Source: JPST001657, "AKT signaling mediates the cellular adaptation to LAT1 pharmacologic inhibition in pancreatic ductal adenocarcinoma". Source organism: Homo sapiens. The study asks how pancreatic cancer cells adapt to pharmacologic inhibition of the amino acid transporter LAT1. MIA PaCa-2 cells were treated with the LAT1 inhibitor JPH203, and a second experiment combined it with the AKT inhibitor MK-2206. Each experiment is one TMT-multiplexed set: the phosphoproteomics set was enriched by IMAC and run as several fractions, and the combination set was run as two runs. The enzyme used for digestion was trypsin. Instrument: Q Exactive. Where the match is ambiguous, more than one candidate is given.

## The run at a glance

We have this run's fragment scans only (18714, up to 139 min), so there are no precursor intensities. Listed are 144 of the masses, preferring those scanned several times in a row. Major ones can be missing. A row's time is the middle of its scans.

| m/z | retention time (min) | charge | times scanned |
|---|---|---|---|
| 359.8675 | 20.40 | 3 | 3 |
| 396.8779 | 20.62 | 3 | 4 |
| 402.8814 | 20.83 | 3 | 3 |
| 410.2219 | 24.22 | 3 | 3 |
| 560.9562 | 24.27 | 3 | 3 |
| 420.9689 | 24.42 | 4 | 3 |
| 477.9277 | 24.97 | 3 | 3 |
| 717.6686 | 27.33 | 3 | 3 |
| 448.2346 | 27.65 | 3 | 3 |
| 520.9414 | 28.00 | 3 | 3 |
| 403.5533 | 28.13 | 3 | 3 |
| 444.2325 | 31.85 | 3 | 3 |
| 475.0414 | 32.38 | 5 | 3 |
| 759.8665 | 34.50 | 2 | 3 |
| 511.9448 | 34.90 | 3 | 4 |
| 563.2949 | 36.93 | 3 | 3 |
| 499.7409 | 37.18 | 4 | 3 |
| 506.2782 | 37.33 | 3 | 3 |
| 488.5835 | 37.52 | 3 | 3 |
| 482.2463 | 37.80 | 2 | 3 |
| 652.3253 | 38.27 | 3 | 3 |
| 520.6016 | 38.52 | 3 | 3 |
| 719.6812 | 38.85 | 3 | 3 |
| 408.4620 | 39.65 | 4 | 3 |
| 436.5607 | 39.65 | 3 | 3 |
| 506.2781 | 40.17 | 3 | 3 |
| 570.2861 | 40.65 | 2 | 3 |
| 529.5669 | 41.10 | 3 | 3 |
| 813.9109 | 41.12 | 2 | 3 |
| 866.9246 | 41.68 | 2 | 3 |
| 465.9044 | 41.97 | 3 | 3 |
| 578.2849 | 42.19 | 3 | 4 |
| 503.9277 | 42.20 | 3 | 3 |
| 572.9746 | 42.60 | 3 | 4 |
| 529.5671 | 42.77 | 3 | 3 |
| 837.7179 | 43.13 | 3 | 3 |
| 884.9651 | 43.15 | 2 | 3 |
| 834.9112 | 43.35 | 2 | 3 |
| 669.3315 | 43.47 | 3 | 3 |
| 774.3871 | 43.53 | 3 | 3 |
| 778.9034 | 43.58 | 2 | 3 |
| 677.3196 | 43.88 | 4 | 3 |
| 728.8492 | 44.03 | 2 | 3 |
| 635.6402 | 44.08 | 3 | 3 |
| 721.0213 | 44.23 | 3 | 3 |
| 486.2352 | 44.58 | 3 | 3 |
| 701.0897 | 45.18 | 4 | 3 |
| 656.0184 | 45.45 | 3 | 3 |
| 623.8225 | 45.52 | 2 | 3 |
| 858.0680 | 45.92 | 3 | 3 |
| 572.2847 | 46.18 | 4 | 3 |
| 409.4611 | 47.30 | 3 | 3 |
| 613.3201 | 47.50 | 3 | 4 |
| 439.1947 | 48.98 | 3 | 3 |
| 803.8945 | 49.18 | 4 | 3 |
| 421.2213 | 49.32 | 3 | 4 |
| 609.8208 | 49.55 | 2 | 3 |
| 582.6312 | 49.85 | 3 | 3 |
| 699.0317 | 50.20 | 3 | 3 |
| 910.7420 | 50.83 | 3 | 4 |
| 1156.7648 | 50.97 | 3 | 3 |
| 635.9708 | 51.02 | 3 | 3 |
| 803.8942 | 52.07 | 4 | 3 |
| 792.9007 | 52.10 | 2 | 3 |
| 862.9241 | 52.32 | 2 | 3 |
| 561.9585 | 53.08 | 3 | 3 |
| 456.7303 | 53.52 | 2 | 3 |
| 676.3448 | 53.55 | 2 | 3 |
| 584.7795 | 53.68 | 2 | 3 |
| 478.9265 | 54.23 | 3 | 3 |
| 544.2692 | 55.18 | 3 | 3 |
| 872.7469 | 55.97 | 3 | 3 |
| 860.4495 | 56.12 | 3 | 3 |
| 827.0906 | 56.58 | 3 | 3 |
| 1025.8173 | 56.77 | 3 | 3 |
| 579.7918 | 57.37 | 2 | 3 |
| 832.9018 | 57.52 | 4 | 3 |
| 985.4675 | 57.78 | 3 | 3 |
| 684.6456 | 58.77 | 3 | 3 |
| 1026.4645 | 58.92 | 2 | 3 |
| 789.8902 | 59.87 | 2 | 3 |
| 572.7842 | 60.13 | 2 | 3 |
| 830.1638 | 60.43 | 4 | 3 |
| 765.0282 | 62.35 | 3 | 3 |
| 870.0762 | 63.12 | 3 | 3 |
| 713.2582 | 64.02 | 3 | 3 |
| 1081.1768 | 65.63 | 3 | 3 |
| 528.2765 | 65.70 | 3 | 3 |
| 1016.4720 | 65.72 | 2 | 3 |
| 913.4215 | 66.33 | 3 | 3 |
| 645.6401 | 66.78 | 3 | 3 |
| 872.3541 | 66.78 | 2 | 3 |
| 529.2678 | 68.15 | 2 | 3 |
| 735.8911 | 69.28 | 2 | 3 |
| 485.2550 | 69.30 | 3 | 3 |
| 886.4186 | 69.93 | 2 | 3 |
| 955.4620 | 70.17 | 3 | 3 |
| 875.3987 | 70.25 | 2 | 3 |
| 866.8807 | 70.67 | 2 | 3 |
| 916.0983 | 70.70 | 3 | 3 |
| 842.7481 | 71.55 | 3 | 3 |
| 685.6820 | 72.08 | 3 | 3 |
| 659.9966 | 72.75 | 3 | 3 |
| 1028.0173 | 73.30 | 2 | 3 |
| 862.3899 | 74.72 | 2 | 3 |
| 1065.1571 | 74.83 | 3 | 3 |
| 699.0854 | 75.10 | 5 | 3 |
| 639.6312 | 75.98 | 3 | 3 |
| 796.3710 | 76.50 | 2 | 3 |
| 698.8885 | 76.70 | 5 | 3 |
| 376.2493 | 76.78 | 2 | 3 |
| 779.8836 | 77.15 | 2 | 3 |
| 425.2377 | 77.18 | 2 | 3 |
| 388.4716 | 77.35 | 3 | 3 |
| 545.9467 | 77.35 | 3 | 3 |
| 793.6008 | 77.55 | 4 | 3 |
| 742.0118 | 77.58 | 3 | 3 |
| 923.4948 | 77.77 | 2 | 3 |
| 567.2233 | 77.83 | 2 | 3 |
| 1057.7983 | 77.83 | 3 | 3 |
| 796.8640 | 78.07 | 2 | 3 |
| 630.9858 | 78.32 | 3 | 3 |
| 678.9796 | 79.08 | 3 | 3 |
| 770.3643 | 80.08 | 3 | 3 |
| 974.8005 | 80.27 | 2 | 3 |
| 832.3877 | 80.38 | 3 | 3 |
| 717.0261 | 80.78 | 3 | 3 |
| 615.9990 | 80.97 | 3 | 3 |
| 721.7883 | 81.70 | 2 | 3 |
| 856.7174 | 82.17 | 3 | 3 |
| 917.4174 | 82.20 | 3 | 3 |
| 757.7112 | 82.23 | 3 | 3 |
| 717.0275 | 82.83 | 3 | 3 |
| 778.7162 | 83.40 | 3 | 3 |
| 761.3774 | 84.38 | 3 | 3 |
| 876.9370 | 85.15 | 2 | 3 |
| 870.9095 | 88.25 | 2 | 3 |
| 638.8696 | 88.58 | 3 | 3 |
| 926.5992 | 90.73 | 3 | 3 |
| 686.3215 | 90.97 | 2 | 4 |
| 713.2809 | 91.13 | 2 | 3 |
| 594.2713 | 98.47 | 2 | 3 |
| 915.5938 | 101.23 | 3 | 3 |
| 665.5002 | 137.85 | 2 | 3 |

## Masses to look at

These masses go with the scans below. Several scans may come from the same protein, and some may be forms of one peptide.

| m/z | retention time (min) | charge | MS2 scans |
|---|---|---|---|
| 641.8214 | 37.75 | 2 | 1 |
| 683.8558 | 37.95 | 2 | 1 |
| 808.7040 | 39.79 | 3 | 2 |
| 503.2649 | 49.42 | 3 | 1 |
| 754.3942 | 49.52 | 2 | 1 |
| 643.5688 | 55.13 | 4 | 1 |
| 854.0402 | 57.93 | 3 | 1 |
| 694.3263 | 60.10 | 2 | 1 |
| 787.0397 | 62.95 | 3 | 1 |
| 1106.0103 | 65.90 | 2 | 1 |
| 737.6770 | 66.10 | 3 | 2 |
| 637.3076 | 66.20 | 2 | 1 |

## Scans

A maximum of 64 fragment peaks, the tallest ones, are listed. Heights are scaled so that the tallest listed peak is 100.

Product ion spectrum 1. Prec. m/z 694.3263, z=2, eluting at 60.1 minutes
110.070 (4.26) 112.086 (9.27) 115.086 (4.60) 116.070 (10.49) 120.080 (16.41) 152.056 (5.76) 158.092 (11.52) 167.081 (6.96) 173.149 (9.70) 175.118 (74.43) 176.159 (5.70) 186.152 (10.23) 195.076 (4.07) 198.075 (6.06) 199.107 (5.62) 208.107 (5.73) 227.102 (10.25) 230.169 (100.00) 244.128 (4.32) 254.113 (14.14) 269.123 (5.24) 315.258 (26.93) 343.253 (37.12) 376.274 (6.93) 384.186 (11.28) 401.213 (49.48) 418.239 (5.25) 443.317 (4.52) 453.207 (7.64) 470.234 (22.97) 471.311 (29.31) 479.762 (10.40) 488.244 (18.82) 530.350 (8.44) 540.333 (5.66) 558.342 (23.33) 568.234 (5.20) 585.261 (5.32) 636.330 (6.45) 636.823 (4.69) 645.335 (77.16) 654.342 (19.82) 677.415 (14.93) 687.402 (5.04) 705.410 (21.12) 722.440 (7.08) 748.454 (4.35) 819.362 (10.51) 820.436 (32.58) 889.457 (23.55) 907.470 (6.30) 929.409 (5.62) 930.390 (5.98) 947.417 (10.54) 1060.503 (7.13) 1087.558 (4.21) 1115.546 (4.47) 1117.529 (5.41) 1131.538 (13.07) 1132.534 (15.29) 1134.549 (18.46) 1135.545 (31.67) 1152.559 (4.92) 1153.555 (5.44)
Matched peaks:
  175.118 y1
  401.213 y3
  343.253 b1
  471.311 b2
  558.342 b3
  705.410 b4
  820.436 b5
  158.092 y1-NH3
  384.186 y3-NH3
  470.234 y4-H3PO4
  585.261 y5-H3PO4
  819.362 y7-H3PO4
  947.417 y8-H3PO4
  540.333 b3-H2O
  687.402 b4-H2O
  889.457 b6-H3PO4
  1115.546 b8-H3PO4
  315.258 a1
  443.317 a2
  530.350 a3
  677.415 a4
  645.335 prec-H3PO4²⁺
  199.107 internal-PE-CO
  227.102 internal-PE
  112.086 Imm-R-NH3
  120.080 Imm-F
  230.169 intact tag
Call: (+229.16)-LQSFDS(+79.97)PER
Reliability: near certain, 99%
From: RNA-binding protein 6 (RBM6, P78332)

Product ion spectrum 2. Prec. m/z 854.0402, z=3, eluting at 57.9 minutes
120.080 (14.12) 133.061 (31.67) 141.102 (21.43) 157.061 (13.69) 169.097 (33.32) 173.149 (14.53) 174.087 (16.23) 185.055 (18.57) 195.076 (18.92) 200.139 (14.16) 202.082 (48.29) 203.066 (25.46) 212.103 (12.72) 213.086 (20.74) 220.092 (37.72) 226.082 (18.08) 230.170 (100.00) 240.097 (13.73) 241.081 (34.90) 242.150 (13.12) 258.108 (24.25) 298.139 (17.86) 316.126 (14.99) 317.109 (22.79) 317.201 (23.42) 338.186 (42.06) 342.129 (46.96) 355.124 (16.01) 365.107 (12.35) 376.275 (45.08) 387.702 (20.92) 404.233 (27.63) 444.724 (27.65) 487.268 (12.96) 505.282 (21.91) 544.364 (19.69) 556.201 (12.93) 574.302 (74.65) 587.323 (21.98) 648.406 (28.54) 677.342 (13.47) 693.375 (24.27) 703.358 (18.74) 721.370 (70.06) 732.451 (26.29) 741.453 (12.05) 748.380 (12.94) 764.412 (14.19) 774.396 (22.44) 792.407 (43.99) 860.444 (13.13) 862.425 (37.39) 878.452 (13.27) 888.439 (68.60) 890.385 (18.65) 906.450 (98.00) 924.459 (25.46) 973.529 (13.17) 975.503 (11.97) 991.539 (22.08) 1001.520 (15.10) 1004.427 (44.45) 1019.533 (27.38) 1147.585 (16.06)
Matched peaks: no assignments
Call: none found

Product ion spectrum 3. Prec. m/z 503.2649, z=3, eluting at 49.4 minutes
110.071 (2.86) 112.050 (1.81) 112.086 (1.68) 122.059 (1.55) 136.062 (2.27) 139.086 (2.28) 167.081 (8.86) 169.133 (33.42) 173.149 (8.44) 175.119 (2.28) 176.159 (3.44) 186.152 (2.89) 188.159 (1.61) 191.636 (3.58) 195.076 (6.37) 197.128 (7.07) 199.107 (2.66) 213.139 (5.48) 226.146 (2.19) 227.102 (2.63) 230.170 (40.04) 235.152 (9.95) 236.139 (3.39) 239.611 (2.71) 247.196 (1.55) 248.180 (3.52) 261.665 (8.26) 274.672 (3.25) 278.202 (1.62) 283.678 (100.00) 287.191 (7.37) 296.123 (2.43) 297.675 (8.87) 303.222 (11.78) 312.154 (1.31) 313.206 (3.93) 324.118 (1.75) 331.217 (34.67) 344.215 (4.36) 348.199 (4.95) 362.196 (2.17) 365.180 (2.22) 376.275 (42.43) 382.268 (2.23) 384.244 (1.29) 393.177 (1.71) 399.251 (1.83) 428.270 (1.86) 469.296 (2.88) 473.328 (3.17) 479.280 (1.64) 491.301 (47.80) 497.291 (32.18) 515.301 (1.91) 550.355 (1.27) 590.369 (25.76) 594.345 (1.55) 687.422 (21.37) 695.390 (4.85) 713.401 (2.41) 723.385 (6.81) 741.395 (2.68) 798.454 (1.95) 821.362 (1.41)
Matched peaks:
  376.275 y1
  491.301 y2
  590.369 y3
  687.422 y4
  344.215 y4²⁺
  331.217 b1
  428.270 b2
  821.362 b5
  798.454 y5-H2O
  497.291 b3-H3PO4
  594.345 b4-H3PO4
  723.385 b5-H3PO4
  303.222 a1
  169.133 internal-PV-CO
  197.128 internal-PV
  199.107 internal-PE-CO
  227.102 internal-PE
  312.154 internal-PVD
  230.170 intact tag
Call: (+229.16)-TPS(+79.97)PEPVDK(+229.16)
Reliability: near certain, 99%
From: Nischarin (NISCH, Q9Y2I1)

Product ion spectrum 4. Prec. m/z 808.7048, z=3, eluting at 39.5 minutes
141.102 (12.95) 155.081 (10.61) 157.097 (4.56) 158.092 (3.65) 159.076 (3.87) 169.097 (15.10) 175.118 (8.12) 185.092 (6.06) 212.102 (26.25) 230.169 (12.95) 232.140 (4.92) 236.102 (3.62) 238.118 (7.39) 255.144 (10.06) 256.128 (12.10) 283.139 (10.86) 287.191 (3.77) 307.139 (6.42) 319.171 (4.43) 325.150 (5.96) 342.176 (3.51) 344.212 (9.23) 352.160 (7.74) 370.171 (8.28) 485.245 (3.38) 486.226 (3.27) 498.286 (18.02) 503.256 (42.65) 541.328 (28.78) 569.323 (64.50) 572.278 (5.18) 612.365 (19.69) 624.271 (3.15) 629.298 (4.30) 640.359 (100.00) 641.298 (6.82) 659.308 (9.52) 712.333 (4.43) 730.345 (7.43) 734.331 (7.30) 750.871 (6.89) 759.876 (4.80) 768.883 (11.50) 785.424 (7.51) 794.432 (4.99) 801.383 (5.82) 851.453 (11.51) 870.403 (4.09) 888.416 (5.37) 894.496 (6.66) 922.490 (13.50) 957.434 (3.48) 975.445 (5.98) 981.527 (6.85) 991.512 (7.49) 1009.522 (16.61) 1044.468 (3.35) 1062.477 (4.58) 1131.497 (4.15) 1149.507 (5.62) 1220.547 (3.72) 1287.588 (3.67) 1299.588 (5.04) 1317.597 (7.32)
Matched peaks:
  175.118 y1
  232.140 y2
  319.171 y3
  503.256 y5
  287.191 b1
  344.212 b2
  498.286 b4
  569.323 b5
  640.359 b6
  794.432 b8
  851.453 b9
  922.490 b10
  1009.522 b11
  158.092 y1-NH3
  485.245 y5-H2O
  486.226 y5-NH3
  572.278 y6-H3PO4
  659.308 y7-H3PO4
  730.345 y8-H3PO4
  801.383 y9-H3PO4
  888.416 y10-H3PO4
  975.445 y11-H3PO4
  1062.477 y12-H3PO4
  1149.507 y13-H3PO4
  1220.547 y14-H3PO4
  1317.597 y15-H3PO4
  991.512 b11-H2O
  541.328 a5
  612.365 a6
  894.496 a10
  981.527 a11
  141.102 internal-AP-CO
  155.081 internal-GP
  157.097 internal-SP-CO
  159.076 internal-AS
  169.097 internal-AP
  185.092 internal-SP
  212.102 internal-GPG
  238.118 internal-ASP-H2O
  256.128 internal-ASP
  283.139 internal-GPGA
  370.171 internal-PGGAS
  230.169 intact tag
Call: (+229.16)-GGPGAAPGGASPASSSSAASS(+79.97)PSSGR
Reliability: very likely, 95%
From: Krueppel-like factor 16 (KLF16, Q9BXK1)

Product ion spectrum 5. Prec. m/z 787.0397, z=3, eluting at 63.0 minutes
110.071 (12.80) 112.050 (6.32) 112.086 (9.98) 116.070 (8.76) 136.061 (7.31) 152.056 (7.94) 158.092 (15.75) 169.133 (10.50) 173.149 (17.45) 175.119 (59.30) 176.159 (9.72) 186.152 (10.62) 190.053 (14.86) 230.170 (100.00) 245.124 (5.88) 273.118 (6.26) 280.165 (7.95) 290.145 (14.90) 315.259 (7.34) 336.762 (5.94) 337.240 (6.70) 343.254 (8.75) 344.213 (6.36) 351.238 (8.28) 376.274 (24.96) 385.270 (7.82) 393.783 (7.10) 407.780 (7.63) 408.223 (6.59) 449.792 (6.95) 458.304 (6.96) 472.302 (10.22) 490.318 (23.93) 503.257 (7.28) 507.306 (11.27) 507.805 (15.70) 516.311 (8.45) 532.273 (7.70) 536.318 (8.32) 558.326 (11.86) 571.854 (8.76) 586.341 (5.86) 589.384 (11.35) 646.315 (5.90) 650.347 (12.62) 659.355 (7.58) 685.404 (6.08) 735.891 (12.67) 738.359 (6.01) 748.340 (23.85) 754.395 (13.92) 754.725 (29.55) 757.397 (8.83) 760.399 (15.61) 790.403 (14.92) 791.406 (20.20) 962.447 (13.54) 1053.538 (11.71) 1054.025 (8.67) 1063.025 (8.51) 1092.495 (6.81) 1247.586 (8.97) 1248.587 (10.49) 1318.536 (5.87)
Matched peaks:
  175.119 y1
  290.145 y2
  532.273 y4
  748.340 y6
  962.447 y8
  344.213 b1
  351.238 b2²⁺
  407.780 b3²⁺
  472.302 b4²⁺
  558.326 b6²⁺
  158.092 y1-NH3
  273.118 y2-NH3
  1318.536 y12-H3PO4
  650.347 b8-H3PO4²⁺
  757.397 b10-H3PO4²⁺
  112.086 Imm-R-NH3
  230.170 intact tag
Call: (+229.16)-NK(+229.16)LEGDS(+79.97)DVDSELEDR
Reliability: near certain, 99%
From: Unconventional myosin-XVIIIa (MYO18A, Q92614)

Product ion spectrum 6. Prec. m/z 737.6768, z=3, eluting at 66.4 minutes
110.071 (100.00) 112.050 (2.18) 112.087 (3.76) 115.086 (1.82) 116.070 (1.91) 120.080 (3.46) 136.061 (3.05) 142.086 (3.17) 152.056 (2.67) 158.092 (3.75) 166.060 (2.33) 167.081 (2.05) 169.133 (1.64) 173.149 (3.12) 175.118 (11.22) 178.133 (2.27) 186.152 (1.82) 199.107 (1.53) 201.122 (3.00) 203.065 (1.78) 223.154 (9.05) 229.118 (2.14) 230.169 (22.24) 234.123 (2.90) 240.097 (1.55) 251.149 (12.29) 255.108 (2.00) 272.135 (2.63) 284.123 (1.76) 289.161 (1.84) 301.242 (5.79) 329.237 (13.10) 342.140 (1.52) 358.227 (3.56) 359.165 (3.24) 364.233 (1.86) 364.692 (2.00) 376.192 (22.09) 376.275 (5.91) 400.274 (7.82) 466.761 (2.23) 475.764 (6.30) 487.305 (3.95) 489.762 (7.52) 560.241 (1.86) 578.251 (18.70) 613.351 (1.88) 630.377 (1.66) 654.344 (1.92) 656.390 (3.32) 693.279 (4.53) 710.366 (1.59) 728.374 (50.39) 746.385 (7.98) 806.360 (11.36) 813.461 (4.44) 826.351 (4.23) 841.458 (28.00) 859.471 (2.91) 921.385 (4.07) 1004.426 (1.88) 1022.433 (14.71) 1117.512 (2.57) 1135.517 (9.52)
Matched peaks:
  175.118 y1
  289.161 y2
  376.192 y3
  578.251 y5
  693.279 y6
  806.360 y7
  921.385 y8
  1022.433 y9
  1135.517 y10
  329.237 b1
  400.274 b2
  487.305 b3
  826.351 b6
  158.092 y1-NH3
  272.135 y2-NH3
  359.165 y3-NH3
  560.241 y5-H2O
  1004.426 y9-H2O
  1117.512 y10-H2O
  613.351 b5-H3PO4
  728.374 b6-H3PO4
  841.458 b7-H3PO4
  489.762 b8-H3PO4²⁺
  654.344 b11-H3PO4²⁺
  301.242 a1
  201.122 internal-DL-CO
  203.065 internal-DS
  223.154 internal-LH-CO
  229.118 internal-DL
  251.149 internal-LH
  364.233 internal-LHL
  110.071 Imm-H
  112.087 Imm-R-NH3
  230.169 intact tag
Call: (+229.16)-VASGS(+79.97)DLHLTDIDSDSNR
Reliability: very likely, 95%
From: Unconventional myosin-XVIIIa (MYO18A, Q92614)

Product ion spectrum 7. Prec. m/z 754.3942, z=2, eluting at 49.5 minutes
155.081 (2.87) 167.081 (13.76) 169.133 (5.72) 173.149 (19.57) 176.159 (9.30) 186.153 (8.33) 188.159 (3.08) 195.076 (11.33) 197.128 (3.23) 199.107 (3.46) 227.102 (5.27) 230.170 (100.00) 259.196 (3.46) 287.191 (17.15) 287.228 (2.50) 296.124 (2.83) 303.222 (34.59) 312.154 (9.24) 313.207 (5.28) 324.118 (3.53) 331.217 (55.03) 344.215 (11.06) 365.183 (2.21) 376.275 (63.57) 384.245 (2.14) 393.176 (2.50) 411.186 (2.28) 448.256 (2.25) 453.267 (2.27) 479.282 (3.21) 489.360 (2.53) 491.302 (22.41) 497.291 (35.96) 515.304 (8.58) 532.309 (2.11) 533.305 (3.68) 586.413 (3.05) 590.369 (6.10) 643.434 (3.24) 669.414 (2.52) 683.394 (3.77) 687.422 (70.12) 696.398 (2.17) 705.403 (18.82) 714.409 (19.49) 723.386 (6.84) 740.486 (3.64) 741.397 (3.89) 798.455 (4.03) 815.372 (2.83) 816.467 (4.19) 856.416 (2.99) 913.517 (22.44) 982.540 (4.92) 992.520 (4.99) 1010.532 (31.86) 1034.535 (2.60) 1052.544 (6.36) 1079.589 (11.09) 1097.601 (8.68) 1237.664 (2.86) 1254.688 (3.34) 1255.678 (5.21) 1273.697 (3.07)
The same neutral mass as scan 3, in a different charge state and at about the same time. Recurring here: scan 3's b1, y1, y2, y3, y4 and y4²⁺.
Matched peaks:
  376.275 y1
  491.302 y2
  590.369 y3
  687.422 y4
  344.215 y4²⁺
  816.467 y5
  913.517 y6
  331.217 b1
  669.414 y4-H2O
  798.455 y5-H2O
  448.256 y6-H2O²⁺
  982.540 y7-H3PO4
  1079.589 y8-H3PO4
  497.291 b3-H3PO4
  723.386 b5-H3PO4
  1034.535 b8-H3PO4
  303.222 a1
  705.403 prec-H3PO4²⁺
  169.133 internal-PV-CO
  197.128 internal-PV
  199.107 internal-PE-CO
  227.102 internal-PE
  312.154 internal-PVD
  230.170 intact tag
Call: (+229.16)-TPS(+79.97)PEPVDK(+229.16)
Reliability: very likely, 90%
Alternatives: (+229.16)-T(+79.97)PSPEPVDK(+229.16) - long shot, 5%
From: Nischarin (NISCH, Q9Y2I1)

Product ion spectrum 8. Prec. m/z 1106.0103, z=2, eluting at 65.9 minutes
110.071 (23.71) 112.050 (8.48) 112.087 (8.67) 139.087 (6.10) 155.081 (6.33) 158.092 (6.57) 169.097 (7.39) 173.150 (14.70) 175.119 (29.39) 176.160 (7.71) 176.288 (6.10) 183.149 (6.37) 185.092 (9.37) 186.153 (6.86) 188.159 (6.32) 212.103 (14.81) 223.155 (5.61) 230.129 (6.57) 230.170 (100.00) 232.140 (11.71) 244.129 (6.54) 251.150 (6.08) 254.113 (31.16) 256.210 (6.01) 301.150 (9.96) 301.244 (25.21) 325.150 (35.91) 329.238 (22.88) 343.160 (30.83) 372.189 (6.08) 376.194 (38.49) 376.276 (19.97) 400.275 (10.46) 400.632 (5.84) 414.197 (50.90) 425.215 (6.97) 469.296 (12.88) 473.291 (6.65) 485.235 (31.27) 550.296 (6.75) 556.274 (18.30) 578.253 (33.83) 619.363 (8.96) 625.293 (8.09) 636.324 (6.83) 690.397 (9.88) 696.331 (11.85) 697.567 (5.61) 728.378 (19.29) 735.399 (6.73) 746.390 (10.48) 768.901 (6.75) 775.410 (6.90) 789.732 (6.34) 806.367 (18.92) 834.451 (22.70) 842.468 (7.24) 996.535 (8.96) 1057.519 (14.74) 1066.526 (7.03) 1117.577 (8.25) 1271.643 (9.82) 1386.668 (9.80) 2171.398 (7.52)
Same neutral mass as scan 6, in a different charge state and at about the same time. A modification may sit on another residue here, which would move the fragments between the two sites. The peaks in common include scan 6's b1, b2, y1, y3, y5 and y7.
Matched peaks:
  175.119 y1
  376.194 y3
  578.253 y5
  806.367 y7
  329.238 b1
  400.275 b2
  746.390 b6
  996.535 b8
  158.092 y1-NH3
  469.296 b3-H2O
  728.378 b6-H2O
  301.244 a1
  110.071 Imm-H
  112.087 Imm-R-NH3
  230.170 intact tag
Call: (+229.16)-VASGSDLHLT(+79.97)DIDSDSNR
Reliability: likely, 80%
Alternatives: (+229.16)-VAS(+79.97)GSDLHLTDIDSDSNR - long shot, 10%
From: Unconventional myosin-XVIIIa (MYO18A, Q92614)

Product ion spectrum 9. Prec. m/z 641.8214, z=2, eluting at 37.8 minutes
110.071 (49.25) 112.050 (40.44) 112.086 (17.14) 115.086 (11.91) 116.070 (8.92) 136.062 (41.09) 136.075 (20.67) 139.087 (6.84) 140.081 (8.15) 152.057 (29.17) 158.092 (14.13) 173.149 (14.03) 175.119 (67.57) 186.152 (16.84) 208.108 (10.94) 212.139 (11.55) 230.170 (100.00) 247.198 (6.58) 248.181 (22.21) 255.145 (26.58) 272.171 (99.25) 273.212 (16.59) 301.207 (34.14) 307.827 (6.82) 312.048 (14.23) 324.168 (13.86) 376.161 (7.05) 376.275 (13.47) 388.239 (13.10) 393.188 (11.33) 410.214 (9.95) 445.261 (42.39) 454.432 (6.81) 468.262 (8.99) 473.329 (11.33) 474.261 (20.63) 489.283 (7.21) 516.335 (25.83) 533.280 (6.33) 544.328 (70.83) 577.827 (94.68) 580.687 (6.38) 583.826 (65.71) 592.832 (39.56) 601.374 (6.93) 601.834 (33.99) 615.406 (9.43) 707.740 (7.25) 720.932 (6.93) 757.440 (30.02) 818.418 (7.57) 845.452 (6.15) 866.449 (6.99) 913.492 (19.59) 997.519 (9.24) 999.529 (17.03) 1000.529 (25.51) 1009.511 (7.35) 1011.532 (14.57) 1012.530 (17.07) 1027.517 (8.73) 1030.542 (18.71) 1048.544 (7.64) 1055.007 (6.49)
Matched peaks:
  175.119 y1
  272.171 y2
  301.207 b1
  388.239 b2
  445.261 b3
  544.328 b4
  757.440 b6
  158.092 y1-NH3
  255.145 y2-NH3
  913.492 b8-H3PO4
  273.212 a1
  516.335 a4
  592.832 prec-H3PO4²⁺
  112.086 Imm-R-NH3
  230.170 intact tag
Call: (+229.16)-ASGVVNSS(+79.97)PR
Reliability: very likely, 95%
From: Macoilin (MACO1, Q8N5G2)

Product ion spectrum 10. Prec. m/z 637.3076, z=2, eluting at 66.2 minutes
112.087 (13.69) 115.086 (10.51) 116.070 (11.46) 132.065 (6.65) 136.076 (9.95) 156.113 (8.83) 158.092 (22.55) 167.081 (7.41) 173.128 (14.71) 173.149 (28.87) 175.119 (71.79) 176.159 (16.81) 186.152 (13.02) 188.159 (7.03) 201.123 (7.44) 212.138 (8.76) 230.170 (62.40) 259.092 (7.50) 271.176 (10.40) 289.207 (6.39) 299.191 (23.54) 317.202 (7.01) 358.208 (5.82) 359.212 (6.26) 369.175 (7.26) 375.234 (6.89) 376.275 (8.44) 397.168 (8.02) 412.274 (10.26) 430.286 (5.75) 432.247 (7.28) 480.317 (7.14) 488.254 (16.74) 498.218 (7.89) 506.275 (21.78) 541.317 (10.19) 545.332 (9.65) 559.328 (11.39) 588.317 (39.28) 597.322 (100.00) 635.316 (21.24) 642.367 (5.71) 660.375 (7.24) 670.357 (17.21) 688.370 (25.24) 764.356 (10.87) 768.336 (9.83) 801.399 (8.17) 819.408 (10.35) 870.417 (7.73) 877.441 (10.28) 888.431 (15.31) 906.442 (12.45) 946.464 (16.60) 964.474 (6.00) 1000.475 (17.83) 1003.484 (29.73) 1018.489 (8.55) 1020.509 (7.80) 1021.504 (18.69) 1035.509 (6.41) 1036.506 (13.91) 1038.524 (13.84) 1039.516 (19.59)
Matched peaks:
  175.119 y1
  375.234 y3
  506.275 y4
  635.316 y5
  764.356 y6
  877.441 y7
  397.168 b1
  768.336 b4
  158.092 y1-NH3
  271.176 y2-NH3
  358.208 y3-NH3
  412.274 b2-H3PO4
  541.317 b3-H3PO4
  670.357 b4-H3PO4
  801.399 b5-H3PO4
  888.431 b6-H3PO4
  369.175 a1
  588.317 prec-H3PO4²⁺
  112.087 Imm-R-NH3
  230.170 intact tag
Call: (+229.16)-S(+79.97)LEEMSLR
Reliability: near certain, 99%
From: Unconventional myosin-XVIIIa (MYO18A, Q92614)

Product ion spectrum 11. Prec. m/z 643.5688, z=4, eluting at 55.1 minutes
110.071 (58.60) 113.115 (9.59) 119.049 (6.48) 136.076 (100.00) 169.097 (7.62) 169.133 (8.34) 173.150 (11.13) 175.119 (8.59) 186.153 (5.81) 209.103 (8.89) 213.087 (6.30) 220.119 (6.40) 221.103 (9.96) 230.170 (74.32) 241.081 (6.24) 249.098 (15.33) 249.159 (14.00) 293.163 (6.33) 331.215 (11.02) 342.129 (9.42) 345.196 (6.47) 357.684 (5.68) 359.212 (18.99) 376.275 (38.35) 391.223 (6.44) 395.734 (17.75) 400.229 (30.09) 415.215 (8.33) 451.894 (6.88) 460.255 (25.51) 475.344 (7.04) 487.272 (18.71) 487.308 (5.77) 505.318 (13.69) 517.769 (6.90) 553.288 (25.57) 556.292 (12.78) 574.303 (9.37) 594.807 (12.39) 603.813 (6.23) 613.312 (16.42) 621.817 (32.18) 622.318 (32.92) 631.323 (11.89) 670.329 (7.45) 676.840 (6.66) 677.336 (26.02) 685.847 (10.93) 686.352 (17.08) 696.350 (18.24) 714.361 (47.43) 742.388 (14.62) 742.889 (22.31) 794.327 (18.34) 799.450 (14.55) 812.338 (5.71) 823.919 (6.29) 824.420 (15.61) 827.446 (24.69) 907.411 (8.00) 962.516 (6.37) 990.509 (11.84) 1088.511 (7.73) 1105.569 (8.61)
Matched peaks:
  376.275 y1
  505.318 y2
  331.215 y3²⁺
  395.734 y4²⁺
  460.255 y5²⁺
  517.769 y6²⁺
  1105.569 y7
  553.288 y7²⁺
  621.817 y8²⁺
  685.847 y9²⁺
  742.388 y10²⁺
  823.919 y11²⁺
  359.212 b1
  487.272 b2
  574.303 b3
  631.323 b4
  812.338 b5
  487.308 y2-H2O
  676.840 y9-H2O²⁺
  677.336 y9-NH3²⁺
  556.292 b3-H2O
  613.312 b4-H2O
  714.361 b5-H3PO4
  794.327 b5-H2O
  827.446 b6-H3PO4
  907.411 b6-H2O
  990.509 b7-H3PO4
  209.103 internal-HA
  110.071 Imm-H
  136.076 Imm-Y
  230.170 intact tag
  622.318 y8²⁺+i
  686.352 y9²⁺+i
  742.889 y10²⁺+i
Call: (+229.16)-EQSGT(+79.97)IYLQHADEEREK(+229.16)
Reliability: likely, 65%
Alternatives: (+229.16)-EQS(+79.97)GTIYLQHADEEREK(+229.16) - long shot, 35%
From: Nuclear pore glycoprotein p62 (NUP62, P37198)

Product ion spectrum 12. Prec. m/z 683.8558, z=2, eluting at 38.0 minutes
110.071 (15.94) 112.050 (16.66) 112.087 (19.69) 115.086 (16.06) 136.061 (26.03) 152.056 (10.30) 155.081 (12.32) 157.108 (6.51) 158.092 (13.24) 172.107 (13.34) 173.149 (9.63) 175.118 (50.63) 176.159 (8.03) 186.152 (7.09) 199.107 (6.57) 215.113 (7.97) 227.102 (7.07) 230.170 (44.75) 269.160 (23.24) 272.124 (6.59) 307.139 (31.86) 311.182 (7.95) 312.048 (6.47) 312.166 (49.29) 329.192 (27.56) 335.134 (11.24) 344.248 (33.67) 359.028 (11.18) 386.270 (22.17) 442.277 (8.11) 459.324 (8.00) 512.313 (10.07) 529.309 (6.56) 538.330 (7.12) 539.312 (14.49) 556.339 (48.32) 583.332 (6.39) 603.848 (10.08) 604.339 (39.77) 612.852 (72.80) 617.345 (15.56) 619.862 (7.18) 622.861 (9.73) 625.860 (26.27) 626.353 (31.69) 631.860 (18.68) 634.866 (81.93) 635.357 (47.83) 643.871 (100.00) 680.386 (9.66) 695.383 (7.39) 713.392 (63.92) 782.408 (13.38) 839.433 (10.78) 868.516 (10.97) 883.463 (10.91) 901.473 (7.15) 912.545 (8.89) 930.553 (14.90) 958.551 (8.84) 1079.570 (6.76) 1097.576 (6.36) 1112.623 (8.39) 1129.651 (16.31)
Matched peaks:
  175.118 y1
  329.192 y3
  442.277 y4
  529.309 y5
  713.392 y7
  386.270 b1
  157.108 y1-H2O
  158.092 y1-NH3
  215.113 y2-NH3
  311.182 y3-H2O
  312.166 y3-NH3
  695.383 y7-H2O
  782.408 y8-H3PO4
  883.463 y9-H3PO4
  556.339 b3-H3PO4
  459.324 a2
  634.866 prec-H3PO4²⁺
  272.124 internal-PSS
  112.087 Imm-R-NH3
  230.170 intact tag
Call: (+229.16)-RTS(+79.97)PSSLPGR
Reliability: near certain, 98%
From: Transmembrane protein 201 (TMEM201, Q5SNT2)

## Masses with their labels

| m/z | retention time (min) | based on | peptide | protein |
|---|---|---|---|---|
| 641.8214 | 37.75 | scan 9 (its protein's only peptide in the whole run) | (+229.16)-ASGVVNSS(+79.97)PR | MACO1 (rests on one peptide) |
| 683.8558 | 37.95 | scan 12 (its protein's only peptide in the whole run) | (+229.16)-RTS(+79.97)PSSLPGR | TMEM201 (rests on one peptide) |
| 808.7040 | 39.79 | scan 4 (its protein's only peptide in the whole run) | (+229.16)-GGPGAAPGGASPASSSSAASS(+79.97)PSSGR | KLF16 (rests on one peptide) |
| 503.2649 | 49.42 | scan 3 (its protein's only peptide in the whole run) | (+229.16)-TPS(+79.97)PEPVDK(+229.16) | NISCH (rests on one peptide) |
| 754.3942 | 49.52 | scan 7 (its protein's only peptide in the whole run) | (+229.16)-TPS(+79.97)PEPVDK(+229.16) (site uncertain) | NISCH (rests on one peptide) |
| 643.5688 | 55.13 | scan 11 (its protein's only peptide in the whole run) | (+229.16)-EQSGT(+79.97)IYLQHADEEREK(+229.16) (site uncertain) | NUP62 (rests on one peptide) |
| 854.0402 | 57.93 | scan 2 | unassigned | - |
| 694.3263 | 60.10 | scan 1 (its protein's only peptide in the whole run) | (+229.16)-LQSFDS(+79.97)PER | RBM6 (rests on one peptide) |
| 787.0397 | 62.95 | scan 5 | (+229.16)-NK(+229.16)LEGDS(+79.97)DVDSELEDR | MYO18A |
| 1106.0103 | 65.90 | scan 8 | (+229.16)-VASGSDLHLT(+79.97)DIDSDSNR (site uncertain) | MYO18A |
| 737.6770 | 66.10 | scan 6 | (+229.16)-VASGS(+79.97)DLHLTDIDSDSNR | MYO18A |
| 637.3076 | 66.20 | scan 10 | (+229.16)-S(+79.97)LEEMSLR | MYO18A |

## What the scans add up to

- Scans 5, 6, 8 and 10: 3 peptides of Unconventional myosin-XVIIIa (MYO18A, Q92614). These scans cover residues 35-42, 70-87 and 1964-1979 of its 2054 residues.